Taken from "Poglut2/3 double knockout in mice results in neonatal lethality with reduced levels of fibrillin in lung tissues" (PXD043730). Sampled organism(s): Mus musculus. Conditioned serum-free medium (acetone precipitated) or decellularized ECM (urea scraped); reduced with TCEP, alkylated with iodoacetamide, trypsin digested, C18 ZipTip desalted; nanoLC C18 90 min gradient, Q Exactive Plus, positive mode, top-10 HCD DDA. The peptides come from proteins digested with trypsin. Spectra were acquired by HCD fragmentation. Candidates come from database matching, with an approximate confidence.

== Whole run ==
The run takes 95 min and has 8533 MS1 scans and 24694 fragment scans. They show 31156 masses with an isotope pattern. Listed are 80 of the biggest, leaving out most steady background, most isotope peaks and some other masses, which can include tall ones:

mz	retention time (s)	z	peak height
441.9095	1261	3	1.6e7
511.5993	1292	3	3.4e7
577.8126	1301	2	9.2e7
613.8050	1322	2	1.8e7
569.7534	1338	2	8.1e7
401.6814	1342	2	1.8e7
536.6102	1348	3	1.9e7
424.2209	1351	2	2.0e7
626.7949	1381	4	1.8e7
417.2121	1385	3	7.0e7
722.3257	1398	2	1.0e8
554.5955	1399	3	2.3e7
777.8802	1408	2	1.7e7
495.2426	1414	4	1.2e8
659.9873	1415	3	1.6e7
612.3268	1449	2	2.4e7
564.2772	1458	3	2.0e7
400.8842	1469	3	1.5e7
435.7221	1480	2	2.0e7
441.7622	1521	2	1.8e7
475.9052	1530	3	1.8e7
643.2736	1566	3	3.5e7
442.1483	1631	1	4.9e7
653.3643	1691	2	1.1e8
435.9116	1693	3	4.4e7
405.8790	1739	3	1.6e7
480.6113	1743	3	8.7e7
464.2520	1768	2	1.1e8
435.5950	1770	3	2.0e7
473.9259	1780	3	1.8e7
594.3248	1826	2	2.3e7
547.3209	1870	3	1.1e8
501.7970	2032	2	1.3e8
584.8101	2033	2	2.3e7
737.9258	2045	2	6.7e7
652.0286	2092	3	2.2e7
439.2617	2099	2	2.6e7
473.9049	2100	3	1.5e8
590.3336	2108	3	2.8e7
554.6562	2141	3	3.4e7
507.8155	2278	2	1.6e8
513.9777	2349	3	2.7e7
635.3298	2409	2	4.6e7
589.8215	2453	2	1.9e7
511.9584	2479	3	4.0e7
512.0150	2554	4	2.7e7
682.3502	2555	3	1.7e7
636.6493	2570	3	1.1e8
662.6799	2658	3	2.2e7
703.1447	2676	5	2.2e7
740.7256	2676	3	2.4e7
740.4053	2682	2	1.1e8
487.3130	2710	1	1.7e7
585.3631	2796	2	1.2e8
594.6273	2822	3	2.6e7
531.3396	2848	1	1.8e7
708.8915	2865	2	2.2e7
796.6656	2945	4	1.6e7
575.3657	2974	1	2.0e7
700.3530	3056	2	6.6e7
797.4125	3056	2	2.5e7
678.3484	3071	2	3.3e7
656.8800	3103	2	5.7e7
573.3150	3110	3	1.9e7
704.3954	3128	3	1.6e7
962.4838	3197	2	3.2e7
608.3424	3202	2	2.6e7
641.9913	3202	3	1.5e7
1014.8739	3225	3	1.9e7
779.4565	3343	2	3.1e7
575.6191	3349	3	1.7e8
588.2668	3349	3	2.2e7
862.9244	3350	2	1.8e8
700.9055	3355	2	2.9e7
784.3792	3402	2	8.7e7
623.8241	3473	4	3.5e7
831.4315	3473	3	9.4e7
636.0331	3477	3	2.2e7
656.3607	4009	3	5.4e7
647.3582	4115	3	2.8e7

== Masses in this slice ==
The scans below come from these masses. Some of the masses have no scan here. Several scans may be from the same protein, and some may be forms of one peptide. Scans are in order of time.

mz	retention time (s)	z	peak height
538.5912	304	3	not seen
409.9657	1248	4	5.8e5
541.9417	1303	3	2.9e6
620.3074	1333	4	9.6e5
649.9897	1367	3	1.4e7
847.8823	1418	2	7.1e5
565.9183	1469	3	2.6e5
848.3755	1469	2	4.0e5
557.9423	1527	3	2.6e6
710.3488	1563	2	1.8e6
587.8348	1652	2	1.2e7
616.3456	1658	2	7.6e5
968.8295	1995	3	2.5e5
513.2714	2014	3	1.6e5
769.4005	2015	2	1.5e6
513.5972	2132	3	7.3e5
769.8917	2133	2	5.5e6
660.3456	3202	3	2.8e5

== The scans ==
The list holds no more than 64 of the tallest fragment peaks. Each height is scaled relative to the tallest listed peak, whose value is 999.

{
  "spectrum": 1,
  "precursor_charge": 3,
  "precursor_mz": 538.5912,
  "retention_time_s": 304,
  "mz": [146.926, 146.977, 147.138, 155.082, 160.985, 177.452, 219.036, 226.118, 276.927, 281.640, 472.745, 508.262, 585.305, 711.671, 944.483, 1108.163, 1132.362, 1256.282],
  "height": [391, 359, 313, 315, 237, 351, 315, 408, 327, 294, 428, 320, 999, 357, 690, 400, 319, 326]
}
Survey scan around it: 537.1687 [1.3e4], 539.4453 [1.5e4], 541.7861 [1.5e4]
First choice: GNSGEPGAPGNKGDTGAK (confidence 0.60)
From: Collagen alpha-1(I) chain (Col1a1, P11087), if the peptide is right
Matched peaks:
585.305  y13 2+
944.483  y10
472.745  y10 2+
226.118  internal-PGA
508.262  y11 2+

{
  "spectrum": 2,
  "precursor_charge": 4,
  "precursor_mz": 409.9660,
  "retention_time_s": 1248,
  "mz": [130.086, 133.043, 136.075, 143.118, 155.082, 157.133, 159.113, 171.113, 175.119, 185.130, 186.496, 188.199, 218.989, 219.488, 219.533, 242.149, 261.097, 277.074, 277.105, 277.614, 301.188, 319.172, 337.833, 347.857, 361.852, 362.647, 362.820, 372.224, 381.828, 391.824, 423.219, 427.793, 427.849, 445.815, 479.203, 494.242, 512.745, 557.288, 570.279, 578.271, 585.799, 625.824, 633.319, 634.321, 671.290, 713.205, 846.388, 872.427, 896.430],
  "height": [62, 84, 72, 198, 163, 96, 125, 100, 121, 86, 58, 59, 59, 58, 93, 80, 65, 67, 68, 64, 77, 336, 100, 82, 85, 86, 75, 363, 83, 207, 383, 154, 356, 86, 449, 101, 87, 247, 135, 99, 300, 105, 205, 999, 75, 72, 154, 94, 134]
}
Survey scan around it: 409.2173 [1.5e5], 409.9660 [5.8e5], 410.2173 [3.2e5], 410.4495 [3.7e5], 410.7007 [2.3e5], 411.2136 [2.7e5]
First choice: GAAGLPGP[Oxidation]KGDRGDAGPK (confidence 0.35)
From: Collagen alpha-1(I) chain (Col1a1, P11087), if the peptide is right
Matched peaks:
634.321  y13 2+
423.219  y13 3+
372.224  y4
585.799  y12 2+
557.288  y11 2+
633.319  b14 2+
872.427  y9
242.149  internal-AGL
301.188  y3
130.086  y1-NH3

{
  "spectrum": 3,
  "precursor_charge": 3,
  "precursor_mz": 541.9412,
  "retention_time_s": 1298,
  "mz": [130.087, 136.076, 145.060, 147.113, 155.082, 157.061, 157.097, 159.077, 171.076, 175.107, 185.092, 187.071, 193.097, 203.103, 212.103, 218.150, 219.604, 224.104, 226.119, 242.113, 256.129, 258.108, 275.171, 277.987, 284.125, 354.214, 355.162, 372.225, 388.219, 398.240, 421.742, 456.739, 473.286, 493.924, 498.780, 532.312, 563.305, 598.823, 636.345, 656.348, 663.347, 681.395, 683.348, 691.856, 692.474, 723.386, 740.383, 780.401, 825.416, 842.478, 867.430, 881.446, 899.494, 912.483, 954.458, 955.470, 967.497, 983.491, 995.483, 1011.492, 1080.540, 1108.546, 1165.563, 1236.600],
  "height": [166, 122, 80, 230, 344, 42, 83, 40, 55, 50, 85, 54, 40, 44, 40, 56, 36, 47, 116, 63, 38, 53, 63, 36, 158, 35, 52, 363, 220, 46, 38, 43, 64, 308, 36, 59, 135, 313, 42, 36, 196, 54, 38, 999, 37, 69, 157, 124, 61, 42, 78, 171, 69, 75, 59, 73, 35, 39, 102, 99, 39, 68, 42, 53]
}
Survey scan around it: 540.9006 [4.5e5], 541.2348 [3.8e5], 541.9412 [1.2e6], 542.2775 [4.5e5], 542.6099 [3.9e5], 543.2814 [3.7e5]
First choice: GSPGEAGRP[Oxidation]GEAGLPGAK (confidence 0.60) / GSPGEAGRPGEAGLP[Oxidation]GAK (confidence 0.05)
Positional isomers that this scan does not fully resolve.
From: Collagen alpha-1(I) chain (Col1a1, P11087), if the peptide is right
Matched peaks for the leading candidate:
691.856  y15 2+
372.225  y4
155.082  internal-PG
598.823  y13 2+
493.924  y16 3+
147.113  y1
663.347  y14 2+
130.087  y1-NH3
284.125  internal-PGE
740.383  y16 2+
563.305  y12 2+
226.119  internal-PGA
185.092  internal-SP
157.097  internal-SP-CO
145.060  b2
912.483  y10
275.171  y3
242.113  b3
218.150  y2
171.076  internal-P[Oxidation]G
187.071  internal-GE
258.108  internal-GEA
355.162  internal-PGEA
224.104  b3-H2O
456.739  y10 2+
159.077  internal-GE-CO
683.348  y15-NH3 2+
354.214  y4-H2O

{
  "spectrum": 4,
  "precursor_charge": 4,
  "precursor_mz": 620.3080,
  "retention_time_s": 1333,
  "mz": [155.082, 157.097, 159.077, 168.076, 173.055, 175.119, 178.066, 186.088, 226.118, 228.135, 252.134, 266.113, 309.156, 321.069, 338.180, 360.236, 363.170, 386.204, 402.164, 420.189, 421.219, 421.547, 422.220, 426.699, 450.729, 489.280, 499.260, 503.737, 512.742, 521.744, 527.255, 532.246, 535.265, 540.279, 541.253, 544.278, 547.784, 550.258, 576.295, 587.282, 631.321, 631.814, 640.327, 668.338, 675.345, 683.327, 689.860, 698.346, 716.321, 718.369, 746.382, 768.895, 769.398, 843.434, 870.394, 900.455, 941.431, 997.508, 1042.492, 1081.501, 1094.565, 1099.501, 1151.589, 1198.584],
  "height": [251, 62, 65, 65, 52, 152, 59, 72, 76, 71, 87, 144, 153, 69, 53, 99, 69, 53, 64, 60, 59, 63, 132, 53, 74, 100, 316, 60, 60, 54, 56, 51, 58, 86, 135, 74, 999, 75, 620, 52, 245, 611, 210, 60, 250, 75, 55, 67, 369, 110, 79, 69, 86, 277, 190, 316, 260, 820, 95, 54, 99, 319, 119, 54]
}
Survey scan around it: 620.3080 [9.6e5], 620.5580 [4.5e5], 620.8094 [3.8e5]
First choice: GDTGAKGEPGATGVQGPPGPAGEEGKR selected as M+1 (confidence 0.99)
From: Collagen alpha-1(I) chain (Col1a1, P11087)
Matched peaks:
547.784  y11 2+
997.508  y10
576.295  y12 2+
631.814  y13-NH3 2+
716.321  b8
1099.501  b13
499.260  y10 2+
900.455  y9
843.434  y8
941.431  b11
155.082  internal-PG
675.345  y6
631.321  y13-H2O 2+
640.327  y13 2+
870.394  b10
309.156  internal-GPPG
175.119  y1
541.253  b13-H2O 2+
422.220  y8 2+
1151.589  y12
718.369  y15 2+
489.280  y4
360.236  y3
1094.565  y11
1042.492  b12
252.134  internal-GPP
769.398  y16 2+ isotope
746.382  y7
226.118  internal-PGA
550.258  b13 2+
683.327  b16-H2O 2+
450.729  y9 2+
186.088  internal-QG
228.135  internal-VQ
768.895  y16 2+
159.077  internal-TG
402.164  b5
157.097  internal-GV
512.742  b12-H2O 2+
689.860  y14 2+
521.744  b12 2+
1081.501  b13-H2O
1198.584  b14
338.180  y6 2+
426.699  b10-H2O 2+
386.204  internal-AKGE
587.282  b7
173.055  b2

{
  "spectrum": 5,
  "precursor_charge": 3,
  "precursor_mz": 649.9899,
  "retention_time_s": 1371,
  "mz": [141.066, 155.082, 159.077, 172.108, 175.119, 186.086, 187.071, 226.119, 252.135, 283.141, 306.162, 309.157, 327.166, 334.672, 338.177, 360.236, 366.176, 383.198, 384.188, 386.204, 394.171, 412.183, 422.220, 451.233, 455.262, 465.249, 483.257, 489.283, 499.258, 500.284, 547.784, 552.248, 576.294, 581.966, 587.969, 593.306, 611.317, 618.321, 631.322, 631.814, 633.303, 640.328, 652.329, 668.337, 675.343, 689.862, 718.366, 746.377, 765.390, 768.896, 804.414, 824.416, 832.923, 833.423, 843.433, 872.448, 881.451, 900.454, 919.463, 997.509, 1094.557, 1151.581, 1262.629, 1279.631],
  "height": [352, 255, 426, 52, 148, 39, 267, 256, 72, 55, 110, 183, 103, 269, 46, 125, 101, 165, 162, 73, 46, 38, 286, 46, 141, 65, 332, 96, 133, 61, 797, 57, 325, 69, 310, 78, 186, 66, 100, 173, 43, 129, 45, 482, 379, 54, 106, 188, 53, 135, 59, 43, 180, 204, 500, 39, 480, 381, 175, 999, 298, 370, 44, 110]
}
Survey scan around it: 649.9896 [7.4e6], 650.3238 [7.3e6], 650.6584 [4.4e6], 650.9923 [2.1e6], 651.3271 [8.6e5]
First choice: GEPGATGVQGPPGPAGEEGKR (confidence 0.99)
From: Collagen alpha-1(I) chain (Col1a1, P11087)
Matched peaks:
997.509  y10
547.784  y11 2+
843.433  y8
881.451  y19 2+
159.077  a2
900.454  y9
675.343  y6
1151.581  y12
483.257  internal-PGATGV
576.294  y12 2+
587.969  y19 3+
1094.557  y11
422.220  y8 2+
187.071  b2
226.119  internal-PGA
155.082  internal-PG
833.423  y18 2+ isotope
746.377  y7
309.157  internal-GPPG
832.923  y18 2+
631.814  y13-NH3 2+
384.188  a5
175.119  y1
768.896  y16 2+
499.258  y10 2+
640.328  y13 2+
360.236  y3
1279.631  y13
718.366  y15 2+
327.166  internal-PGAT
631.322  y13-H2O 2+
489.283  y4
386.204  internal-TGVQ
252.135  internal-GPP
618.321  y5
804.414  y17 2+
552.248  b7-H2O
283.141  internal-QGP
689.862  y14 2+
172.108  y3-NH3 2+
338.177  y6 2+
394.171  b5-H2O
824.416  y18-NH3 2+
872.448  y19-H2O 2+
186.086  internal-QG
412.183  b5

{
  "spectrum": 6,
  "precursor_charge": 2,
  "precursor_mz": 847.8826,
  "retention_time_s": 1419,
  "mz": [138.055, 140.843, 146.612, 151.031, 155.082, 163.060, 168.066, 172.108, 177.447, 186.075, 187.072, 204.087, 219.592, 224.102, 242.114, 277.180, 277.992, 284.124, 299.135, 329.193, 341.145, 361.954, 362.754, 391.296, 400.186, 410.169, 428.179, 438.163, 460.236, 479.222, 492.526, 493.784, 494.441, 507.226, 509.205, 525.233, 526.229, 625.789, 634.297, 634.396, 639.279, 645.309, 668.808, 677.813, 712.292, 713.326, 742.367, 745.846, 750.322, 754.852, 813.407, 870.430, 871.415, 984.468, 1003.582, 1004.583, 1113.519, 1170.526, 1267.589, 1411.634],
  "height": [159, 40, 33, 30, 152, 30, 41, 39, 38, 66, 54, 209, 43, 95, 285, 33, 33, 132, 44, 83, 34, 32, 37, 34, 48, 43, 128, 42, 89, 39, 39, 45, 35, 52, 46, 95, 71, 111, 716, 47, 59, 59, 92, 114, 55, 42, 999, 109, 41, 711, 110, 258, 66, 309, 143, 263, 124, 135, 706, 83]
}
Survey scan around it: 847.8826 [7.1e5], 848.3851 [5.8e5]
First choice: GEPGSPGENGAPGQMGPR (confidence 0.99)
From: Collagen alpha-1(I) chain (Col1a1, P11087)
Matched peaks:
742.367  y7
634.297  y13 2+
754.852  y16 2+
1267.589  y13
984.468  y10
242.114  internal-PGS
870.430  y9
155.082  internal-PG
1170.526  y12
284.124  b3
428.179  b5
1113.519  y11
677.813  y14 2+
625.789  y13-NH3 2+
813.407  y8
745.846  y16-H2O 2+
224.102  internal-PGS-H2O
525.233  b6
668.808  y14-H2O 2+
460.236  y4
1411.634  y15
329.193  y3
526.229  internal-PGENGA
645.309  y6
187.072  b2
507.226  b6-H2O
400.186  a5
299.135  internal-GSPG
410.169  b5-H2O
341.145  b4

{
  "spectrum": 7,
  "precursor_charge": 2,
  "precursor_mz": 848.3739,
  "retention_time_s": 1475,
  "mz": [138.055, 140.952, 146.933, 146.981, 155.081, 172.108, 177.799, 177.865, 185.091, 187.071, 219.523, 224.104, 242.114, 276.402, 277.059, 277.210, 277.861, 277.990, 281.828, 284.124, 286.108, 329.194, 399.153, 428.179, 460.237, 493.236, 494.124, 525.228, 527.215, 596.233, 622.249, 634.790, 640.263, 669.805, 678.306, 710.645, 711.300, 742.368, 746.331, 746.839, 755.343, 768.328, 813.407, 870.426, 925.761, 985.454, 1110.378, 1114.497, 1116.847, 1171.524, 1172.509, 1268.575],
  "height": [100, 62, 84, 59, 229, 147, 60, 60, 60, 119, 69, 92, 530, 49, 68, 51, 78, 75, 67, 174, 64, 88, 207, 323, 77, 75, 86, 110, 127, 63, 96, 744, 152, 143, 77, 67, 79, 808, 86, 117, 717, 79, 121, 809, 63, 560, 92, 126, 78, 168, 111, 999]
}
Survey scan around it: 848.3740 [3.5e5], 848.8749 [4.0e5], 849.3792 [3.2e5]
Compared with scan 6, the neutral mass is about 0.98 Da heavier. Shared peaks include scan 6's b3, b5, b6, y3, y4, y7, y8 and y9. Shifted by that mass, divided by the ion's charge: that scan's y10 to 985.454, y11 to 1114.497, y12 to 1171.524, y13 to 1268.575, y13 2+ to 634.790.
First choice: GEPGSPGEN[Deamidated]GAPGQMGPR (confidence 0.99)
From: Collagen alpha-1(I) chain (Col1a1, P11087)
Matched peaks:
1268.575  y13
870.426  y9
742.368  y7
634.790  y13 2+
755.343  y16 2+
985.454  y10
242.114  internal-PGS
428.179  b5
155.081  internal-PG
399.153  internal-PGEN[Deamidated]
284.124  b3
1171.524  y12
1114.497  y11
813.407  y8
187.071  b2
746.839  y16-H2O 2+ isotope
525.228  b6
224.104  internal-PGS-H2O
329.194  y3
746.331  y16-H2O 2+
711.300  b8
460.237  y4
678.306  y14 2+
493.236  y10 2+
185.091  internal-SP

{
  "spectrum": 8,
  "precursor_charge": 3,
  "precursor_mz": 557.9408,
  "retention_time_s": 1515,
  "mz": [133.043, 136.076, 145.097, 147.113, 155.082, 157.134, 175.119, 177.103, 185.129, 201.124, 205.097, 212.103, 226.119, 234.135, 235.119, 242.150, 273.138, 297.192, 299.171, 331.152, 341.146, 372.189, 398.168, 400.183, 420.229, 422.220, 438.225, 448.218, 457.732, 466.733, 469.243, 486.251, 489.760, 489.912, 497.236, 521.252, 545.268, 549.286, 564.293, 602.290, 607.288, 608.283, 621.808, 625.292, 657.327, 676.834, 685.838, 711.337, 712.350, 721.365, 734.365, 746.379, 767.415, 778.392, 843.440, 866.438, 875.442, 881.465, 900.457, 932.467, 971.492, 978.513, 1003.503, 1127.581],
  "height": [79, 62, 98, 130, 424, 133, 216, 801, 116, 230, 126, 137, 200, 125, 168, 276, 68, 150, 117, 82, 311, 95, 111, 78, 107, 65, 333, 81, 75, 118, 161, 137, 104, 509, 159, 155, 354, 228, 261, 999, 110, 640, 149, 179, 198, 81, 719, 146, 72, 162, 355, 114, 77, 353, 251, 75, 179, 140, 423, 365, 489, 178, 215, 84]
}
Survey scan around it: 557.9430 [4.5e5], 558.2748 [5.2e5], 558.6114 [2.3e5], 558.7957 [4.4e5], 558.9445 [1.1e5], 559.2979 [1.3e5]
First choice: GFPGADGVAGP[Oxidation]KGPSGER (confidence 0.75)
From: Collagen alpha-1(I) chain (Col1a1, P11087), if the peptide is right
Matched peaks:
602.290  y6
177.103  a2
685.838  y15 2+
489.912  y16 3+
971.492  y10
155.082  internal-PG
900.457  y9
734.365  y16 2+
545.268  y5
341.146  internal-PGAD
242.150  internal-P[Oxidation]K
564.293  y12 2+
843.440  y8
175.119  y1
226.119  internal-PGA
657.327  y14 2+
497.236  internal-PGADGV
621.808  y13 2+
486.251  y10 2+
205.097  b2
299.171  internal-GP[Oxidation]K
398.168  internal-PGADG
1127.581  y12
676.834  y15-H2O 2+
448.218  y4
273.138  y5 2+
422.220  y8 2+

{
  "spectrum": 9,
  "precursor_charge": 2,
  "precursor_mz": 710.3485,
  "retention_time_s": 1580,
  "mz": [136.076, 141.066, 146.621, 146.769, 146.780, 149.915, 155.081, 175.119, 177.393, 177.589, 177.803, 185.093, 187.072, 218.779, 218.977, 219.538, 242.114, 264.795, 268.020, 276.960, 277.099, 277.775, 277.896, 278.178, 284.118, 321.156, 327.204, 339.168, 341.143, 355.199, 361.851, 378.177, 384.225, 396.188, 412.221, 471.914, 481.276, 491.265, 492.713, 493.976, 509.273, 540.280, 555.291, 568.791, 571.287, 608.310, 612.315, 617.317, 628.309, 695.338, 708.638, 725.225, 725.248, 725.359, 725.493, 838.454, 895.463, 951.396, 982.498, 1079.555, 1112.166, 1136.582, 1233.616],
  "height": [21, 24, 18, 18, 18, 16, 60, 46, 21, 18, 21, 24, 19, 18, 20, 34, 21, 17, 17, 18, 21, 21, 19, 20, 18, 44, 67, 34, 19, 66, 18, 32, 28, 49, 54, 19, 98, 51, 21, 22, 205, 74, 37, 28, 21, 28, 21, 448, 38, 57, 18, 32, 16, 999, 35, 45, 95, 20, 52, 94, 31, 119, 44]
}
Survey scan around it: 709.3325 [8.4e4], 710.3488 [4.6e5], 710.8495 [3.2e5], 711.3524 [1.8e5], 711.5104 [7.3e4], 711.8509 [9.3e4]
First choice: GEPGPSGLP[Oxidation]GPPGER (confidence 0.35) / GEPGPSGLPGPP[Oxidation]GER (confidence 0.35)
Positional isomers that this scan does not fully resolve.
From: Collagen alpha-1(I) chain (Col1a1, P11087), if the peptide is right
Matched peaks for the leading candidate:
725.359  y7
617.317  y13 2+
509.273  internal-PGPSGL
1136.582  y12
895.463  y9
1079.555  y11
540.280  y11 2+
355.199  internal-PSGL
155.081  internal-PG
695.338  b8
982.498  y10
396.188  internal-PGPSG
175.119  y1
838.454  y8
1233.616  y13
555.291  y5
339.168  internal-PGPS
568.791  y12 2+
608.310  y13-H2O 2+
185.093  internal-PS
612.315  y6
242.114  internal-GPS
341.143  b4
187.072  b2

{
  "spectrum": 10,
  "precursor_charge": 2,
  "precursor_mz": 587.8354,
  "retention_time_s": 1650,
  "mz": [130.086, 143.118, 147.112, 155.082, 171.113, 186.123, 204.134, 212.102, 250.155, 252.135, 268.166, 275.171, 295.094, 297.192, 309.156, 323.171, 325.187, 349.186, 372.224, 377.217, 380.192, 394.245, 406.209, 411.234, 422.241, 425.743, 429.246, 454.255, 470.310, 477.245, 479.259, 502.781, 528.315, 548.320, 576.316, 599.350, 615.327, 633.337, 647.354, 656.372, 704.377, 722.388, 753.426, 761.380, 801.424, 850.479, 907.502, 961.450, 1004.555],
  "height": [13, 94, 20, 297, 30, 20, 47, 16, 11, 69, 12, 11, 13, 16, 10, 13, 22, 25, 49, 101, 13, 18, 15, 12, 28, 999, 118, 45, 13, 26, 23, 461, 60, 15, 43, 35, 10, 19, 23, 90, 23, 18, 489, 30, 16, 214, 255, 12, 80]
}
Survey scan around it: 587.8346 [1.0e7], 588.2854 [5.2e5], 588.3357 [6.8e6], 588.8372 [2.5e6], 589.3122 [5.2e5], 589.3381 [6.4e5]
First choice: GLPGPPGAVGPAGK (confidence 0.99)
From: Collagen alpha-1(I) chain (Col1a1, P11087)
Matched peaks:
425.743  y10 2+
753.426  y9
502.781  y12 2+
155.082  internal-PG
907.502  y11
850.479  y10
429.246  y5
377.217  y9 2+
143.118  a2
656.372  y8
1004.555  y12
252.135  internal-PGP
528.315  y6
372.224  y4
204.134  y2
454.255  y11 2+
576.316  b7
599.350  y7
171.113  b2
422.241  b5
477.245  internal-PGPPGA
349.186  internal-PGPP
647.354  b8
479.259  internal-PPGAVG
325.187  b4
147.112  y1
186.123  y2-H2O
394.245  a5
297.192  a4
406.209  internal-PGPPG
548.320  a7
323.171  internal-PPGA
130.086  y1-NH3
268.166  b3
275.171  y3
250.155  b3-H2O
309.156  internal-GPPG

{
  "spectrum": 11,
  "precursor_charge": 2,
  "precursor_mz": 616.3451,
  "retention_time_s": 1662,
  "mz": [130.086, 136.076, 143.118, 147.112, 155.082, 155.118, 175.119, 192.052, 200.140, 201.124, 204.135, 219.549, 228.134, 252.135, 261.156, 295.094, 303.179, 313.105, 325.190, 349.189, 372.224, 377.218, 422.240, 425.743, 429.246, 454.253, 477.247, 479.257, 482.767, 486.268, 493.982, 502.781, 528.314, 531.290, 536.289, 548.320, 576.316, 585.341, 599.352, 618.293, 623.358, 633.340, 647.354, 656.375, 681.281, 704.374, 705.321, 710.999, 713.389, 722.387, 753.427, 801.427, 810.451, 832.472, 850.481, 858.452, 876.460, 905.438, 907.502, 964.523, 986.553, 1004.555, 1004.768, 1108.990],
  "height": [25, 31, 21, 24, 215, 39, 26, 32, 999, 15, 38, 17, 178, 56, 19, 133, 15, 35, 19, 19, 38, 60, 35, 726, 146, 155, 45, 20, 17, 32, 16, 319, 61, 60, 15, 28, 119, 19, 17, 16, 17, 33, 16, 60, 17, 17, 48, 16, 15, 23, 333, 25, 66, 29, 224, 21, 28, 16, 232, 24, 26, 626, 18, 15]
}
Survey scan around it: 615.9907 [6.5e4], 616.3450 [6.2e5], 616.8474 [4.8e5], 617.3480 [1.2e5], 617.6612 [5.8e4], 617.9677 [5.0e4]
Compared with scan 10, this peptide measures about 57.02 Da heavier. Recurring here: scan 10's y9, y9 2+, y10, y10 2+, y11, y11 2+, y12 and y12 2+. Moved by the same mass: that scan's b2 to 228.134, b3 to 325.190, b5 to 479.257, b7 to 633.340, b8 to 704.374.
First choice: [Carbamidomethyl]-GLPGPPGAVGPAGK (confidence 0.70)
From: Collagen alpha-1(I) chain (Col1a1, P11087), if the peptide is right
Matched peaks:
200.140  a2
425.743  y10 2+
1004.555  y12
753.427  y9
502.781  y12 2+
907.502  y11
850.481  y10
155.082  internal-PG
228.134  b2
454.253  y11 2+
429.246  y5
576.316  b6
528.314  y6
656.375  y8
377.218  y9 2+
252.135  internal-PGP
477.247  internal-PGPPGA
204.135  y2
372.224  y4
422.240  internal-PPGAV
633.340  b7
548.320  a6
130.086  y1-NH3
147.112  y1
479.257  b5
349.189  internal-PGPP
325.190  b3
704.374  b8
599.352  y7

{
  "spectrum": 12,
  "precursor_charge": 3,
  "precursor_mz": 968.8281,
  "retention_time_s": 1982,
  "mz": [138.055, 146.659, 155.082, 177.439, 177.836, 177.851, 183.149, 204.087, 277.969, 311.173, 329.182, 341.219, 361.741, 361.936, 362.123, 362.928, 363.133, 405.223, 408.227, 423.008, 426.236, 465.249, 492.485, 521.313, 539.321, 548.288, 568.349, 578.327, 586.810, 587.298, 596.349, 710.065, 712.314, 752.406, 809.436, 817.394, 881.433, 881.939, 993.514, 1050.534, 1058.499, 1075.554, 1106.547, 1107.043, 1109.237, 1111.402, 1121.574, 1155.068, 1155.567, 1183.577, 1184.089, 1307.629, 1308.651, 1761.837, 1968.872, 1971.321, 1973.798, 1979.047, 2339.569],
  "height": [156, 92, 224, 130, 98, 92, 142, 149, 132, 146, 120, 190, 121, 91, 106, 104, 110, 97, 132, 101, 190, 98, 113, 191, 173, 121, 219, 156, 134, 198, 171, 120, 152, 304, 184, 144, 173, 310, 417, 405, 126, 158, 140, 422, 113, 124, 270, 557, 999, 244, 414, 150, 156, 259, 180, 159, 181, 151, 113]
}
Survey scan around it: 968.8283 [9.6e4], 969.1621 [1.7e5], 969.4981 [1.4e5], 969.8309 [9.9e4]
First choice: GLTGPIGPPGPAGAPGDK[Carbamidomethyl]GEAGPSGPPGPTGAR (confidence 0.35)
From: Collagen alpha-1(I) chain (Col1a1, P11087), if the peptide is right
Matched peaks:
1155.567  y26 2+ isotope
1155.068  y26 2+
993.514  y11
1050.534  y12
881.939  y19 2+ isotope
752.406  y8
1121.574  y13
1761.837  y19
1183.577  y27 2+
155.082  internal-GP
568.349  a7
521.313  b6-H2O
426.236  b5
809.436  y9
539.321  b6
881.433  y19 2+
596.349  b7
578.327  b7-H2O
1308.651  y30-NH3 2+
1307.629  y15
311.173  b4-H2O
1106.547  y25 2+
408.227  b5-H2O
329.182  b4
405.223  y9 2+

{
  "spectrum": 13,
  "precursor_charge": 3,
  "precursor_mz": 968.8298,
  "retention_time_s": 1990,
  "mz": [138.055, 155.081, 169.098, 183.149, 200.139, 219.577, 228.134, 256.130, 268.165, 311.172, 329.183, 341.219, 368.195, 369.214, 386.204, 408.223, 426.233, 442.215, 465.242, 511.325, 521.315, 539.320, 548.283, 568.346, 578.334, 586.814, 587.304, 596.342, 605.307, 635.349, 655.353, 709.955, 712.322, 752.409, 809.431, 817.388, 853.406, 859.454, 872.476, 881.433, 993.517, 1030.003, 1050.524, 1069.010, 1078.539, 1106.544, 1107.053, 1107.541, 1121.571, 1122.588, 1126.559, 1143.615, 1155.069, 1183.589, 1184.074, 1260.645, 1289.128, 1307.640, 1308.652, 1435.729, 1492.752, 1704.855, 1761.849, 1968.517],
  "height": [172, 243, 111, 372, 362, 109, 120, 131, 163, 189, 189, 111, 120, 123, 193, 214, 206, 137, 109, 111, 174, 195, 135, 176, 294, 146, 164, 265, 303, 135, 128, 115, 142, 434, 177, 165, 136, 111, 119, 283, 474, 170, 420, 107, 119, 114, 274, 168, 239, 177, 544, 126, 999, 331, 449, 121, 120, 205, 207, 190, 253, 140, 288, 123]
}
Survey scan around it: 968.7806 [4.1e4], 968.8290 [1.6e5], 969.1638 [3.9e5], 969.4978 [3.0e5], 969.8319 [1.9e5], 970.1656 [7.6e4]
First choice: GLTGPIGPPGPAGAPGDK[Carbamidomethyl]GEAGPSGPPGPTGAR (confidence 0.30)
From: Collagen alpha-1(I) chain (Col1a1, P11087), if the peptide is right
Matched peaks:
1155.069  y26 2+
993.517  y11
752.409  y8
1050.524  y12
1183.589  y27 2+
578.334  b7-H2O
1761.849  y19
881.433  y19 2+
1107.053  y25 2+ isotope
596.342  b7
1492.752  y16
155.081  internal-GP
1121.571  y13
408.223  b5-H2O
1308.652  y30-NH3 2+
426.233  b5
1307.640  y15
539.320  b6
311.172  b4-H2O
329.183  b4
809.431  y9
568.346  a7
521.315  b6-H2O
268.165  internal-GPI
256.130  internal-TGP
655.353  y7
1143.615  b14
369.214  internal-LTGP
368.195  y8-NH3 2+
1106.544  y25 2+
511.325  a6
169.098  internal-PA

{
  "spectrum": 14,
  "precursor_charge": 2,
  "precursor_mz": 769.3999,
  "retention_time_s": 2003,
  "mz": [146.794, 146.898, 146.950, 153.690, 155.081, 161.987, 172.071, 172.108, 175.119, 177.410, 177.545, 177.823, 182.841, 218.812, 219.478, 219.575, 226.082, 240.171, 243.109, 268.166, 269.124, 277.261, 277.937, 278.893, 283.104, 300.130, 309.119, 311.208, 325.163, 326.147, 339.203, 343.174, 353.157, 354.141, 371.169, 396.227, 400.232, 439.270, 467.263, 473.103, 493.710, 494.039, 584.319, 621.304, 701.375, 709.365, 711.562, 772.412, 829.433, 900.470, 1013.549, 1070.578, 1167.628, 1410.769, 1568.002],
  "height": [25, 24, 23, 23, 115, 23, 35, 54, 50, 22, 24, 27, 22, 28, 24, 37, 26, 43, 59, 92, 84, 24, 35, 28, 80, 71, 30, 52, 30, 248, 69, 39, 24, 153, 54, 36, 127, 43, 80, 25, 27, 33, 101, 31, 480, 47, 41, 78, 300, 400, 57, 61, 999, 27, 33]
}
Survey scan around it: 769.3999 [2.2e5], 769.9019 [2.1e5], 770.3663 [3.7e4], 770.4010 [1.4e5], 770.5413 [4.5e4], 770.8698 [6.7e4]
First choice: GANGAPGIAGAPGFPGAR (confidence 0.99)
From: Collagen alpha-1(I) chain (Col1a1, P11087)
Matched peaks:
1167.628  y13
701.375  y7
900.470  y10
829.433  y9
354.141  b5-NH3
400.232  y4
155.081  internal-PG
584.319  y13 2+
268.166  internal-PGI
283.104  b4-NH3
467.263  internal-PGIAGA
772.412  y8
300.130  b4
339.203  internal-APGI
1070.578  y12
243.109  b3
1013.549  y11
371.169  b5
175.119  y1
709.365  b9
343.174  a5
396.227  internal-PGIAG
172.071  internal-NG
621.304  b8-NH3
226.082  b3-NH3
353.157  b5-H2O

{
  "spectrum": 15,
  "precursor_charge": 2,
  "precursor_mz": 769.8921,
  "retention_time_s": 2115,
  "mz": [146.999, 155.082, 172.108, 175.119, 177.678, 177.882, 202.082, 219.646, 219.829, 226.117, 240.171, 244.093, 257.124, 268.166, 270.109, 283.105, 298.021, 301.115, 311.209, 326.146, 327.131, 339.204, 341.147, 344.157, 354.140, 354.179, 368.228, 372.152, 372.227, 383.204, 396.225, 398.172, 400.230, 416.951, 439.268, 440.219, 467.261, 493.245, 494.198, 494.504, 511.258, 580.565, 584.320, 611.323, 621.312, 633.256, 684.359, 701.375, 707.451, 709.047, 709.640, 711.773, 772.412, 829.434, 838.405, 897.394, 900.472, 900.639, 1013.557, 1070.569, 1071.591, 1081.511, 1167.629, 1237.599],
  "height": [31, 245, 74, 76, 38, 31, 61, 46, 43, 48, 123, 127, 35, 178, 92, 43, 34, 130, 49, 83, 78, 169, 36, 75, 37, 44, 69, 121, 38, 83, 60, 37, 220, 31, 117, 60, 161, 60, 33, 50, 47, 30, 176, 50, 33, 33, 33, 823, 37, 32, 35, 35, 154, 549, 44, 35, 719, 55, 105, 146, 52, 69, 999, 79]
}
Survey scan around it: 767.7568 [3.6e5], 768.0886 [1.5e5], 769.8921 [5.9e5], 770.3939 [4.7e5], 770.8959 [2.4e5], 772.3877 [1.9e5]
Relative to scan 14, this peptide measures about 0.98 Da heavier. Shared peaks include that scan's y7, y8, y9, y10, y11, y12, y13 and y13 2+. Shifted by that mass: that scan's b3 to 244.093, b4 to 301.115, b5 to 372.152.
First choice: GAN[Deamidated]GAPGIAGAPGFPGAR (confidence 0.98)
From: Collagen alpha-1(I) chain (Col1a1, P11087)
Matched peaks:
1167.629  y13
701.375  y7
900.472  y10
829.434  y9
155.082  internal-PG
400.230  y4
268.166  internal-PGI
584.320  y13 2+
339.204  internal-APGI
467.261  internal-PGIAGA
772.412  y8
1070.569  y12
301.115  b4
244.093  b3
372.152  b5
1013.557  y11
383.204  y4-NH3
175.119  y1
344.157  a5
396.225  internal-PGIAG
611.323  y14-NH3 2+
226.117  internal-GAP
838.405  b11
283.105  b4-H2O
354.140  b5-H2O
341.147  internal-N[Deamidated]GAP

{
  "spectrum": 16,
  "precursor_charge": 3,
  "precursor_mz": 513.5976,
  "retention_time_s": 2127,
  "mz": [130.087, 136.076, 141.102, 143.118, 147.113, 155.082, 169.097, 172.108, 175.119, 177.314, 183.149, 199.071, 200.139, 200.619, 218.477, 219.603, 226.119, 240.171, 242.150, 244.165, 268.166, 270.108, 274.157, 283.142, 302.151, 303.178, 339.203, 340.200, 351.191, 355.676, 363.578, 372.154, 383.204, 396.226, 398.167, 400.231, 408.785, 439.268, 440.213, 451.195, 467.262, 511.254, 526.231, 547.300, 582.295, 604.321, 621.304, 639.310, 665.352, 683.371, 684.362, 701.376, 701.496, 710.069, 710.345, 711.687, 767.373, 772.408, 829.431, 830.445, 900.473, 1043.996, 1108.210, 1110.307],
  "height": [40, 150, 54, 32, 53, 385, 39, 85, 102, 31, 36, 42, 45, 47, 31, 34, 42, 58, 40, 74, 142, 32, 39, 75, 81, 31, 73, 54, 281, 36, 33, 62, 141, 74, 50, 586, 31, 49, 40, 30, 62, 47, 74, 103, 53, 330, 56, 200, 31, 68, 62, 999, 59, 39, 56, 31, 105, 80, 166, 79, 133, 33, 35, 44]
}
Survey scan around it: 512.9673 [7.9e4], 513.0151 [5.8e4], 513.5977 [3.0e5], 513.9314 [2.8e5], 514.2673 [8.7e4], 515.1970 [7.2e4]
The same neutral mass as scan 15, at another charge and at about the same time. Recurring here: that scan's b5, y1, y4, y7, y8, y9 and y10.
First choice: GAN[Deamidated]GAPGIAGAPGFPGAR (confidence 0.95)
From: Collagen alpha-1(I) chain (Col1a1, P11087)
Matched peaks:
701.376  y7
400.231  y4
155.082  internal-PG
604.321  y6
351.191  y7 2+
639.310  b8
829.431  y9
268.166  internal-PGI
383.204  y4-NH3
900.473  y10
767.373  b10
547.300  y5
175.119  y1
302.151  internal-PGF
772.408  y8
283.142  internal-GAPG
526.231  b7
396.226  internal-PGIAG
339.203  internal-APGI
372.154  b5
467.262  internal-PGIAGA
710.345  b9
621.304  b8-H2O
141.102  internal-AP-CO
200.619  y4 2+
226.119  internal-GAP
242.150  internal-GIA
169.097  internal-AP
274.157  y5 2+
303.178  y3
451.195  b6-H2O

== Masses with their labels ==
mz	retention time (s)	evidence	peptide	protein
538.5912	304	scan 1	GNSGEPGAPGNKGDTGAK (uncertain)	Col1a1, if the peptide is right
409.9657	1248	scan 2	GAAGLPGP[Oxidation]KGDRGDAGPK (only a guess)	Col1a1, if the peptide is right
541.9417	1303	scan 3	GSPGEAGRP[Oxidation]GEAGLPGAK (uncertain)	Col1a1, if the peptide is right
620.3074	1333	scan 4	GDTGAKGEPGATGVQGPPGPAGEEGKR selected as M+1	Col1a1
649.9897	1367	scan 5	GEPGATGVQGPPGPAGEEGKR	Col1a1
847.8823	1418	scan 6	GEPGSPGENGAPGQMGPR	Col1a1
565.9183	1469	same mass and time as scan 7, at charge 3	GEPGSPGEN[Deamidated]GAPGQMGPR	Col1a1
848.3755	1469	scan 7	GEPGSPGEN[Deamidated]GAPGQMGPR	Col1a1
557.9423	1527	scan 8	GFPGADGVAGP[Oxidation]KGPSGER (uncertain)	Col1a1, if the peptide is right
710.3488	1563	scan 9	GEPGPSGLP[Oxidation]GPPGER (only a guess)	Col1a1, if the peptide is right
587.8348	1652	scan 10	GLPGPPGAVGPAGK	Col1a1
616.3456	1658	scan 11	[Carbamidomethyl]-GLPGPPGAVGPAGK (uncertain)	Col1a1, if the peptide is right
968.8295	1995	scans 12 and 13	GLTGPIGPPGPAGAPGDK[Carbamidomethyl]GEAGPSGPPGPTGAR (only a guess)	Col1a1, if the peptide is right
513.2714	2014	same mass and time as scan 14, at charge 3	GANGAPGIAGAPGFPGAR	Col1a1
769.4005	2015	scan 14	GANGAPGIAGAPGFPGAR	Col1a1
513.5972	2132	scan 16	GAN[Deamidated]GAPGIAGAPGFPGAR	Col1a1
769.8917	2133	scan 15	GAN[Deamidated]GAPGIAGAPGFPGAR	Col1a1
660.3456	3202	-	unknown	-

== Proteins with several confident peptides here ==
- Scans 4, 5, 6, 7, 10, 14, 15 and 16: 5 peptides of Collagen alpha-1(I) chain (Col1a1, P11087). These scans cover residues 276-293, 387-404, 432-458 and 588-601 of its 1453 residues. Scans 1, 2, 3, 8, 9, 11, 12 and 13 may belong here too.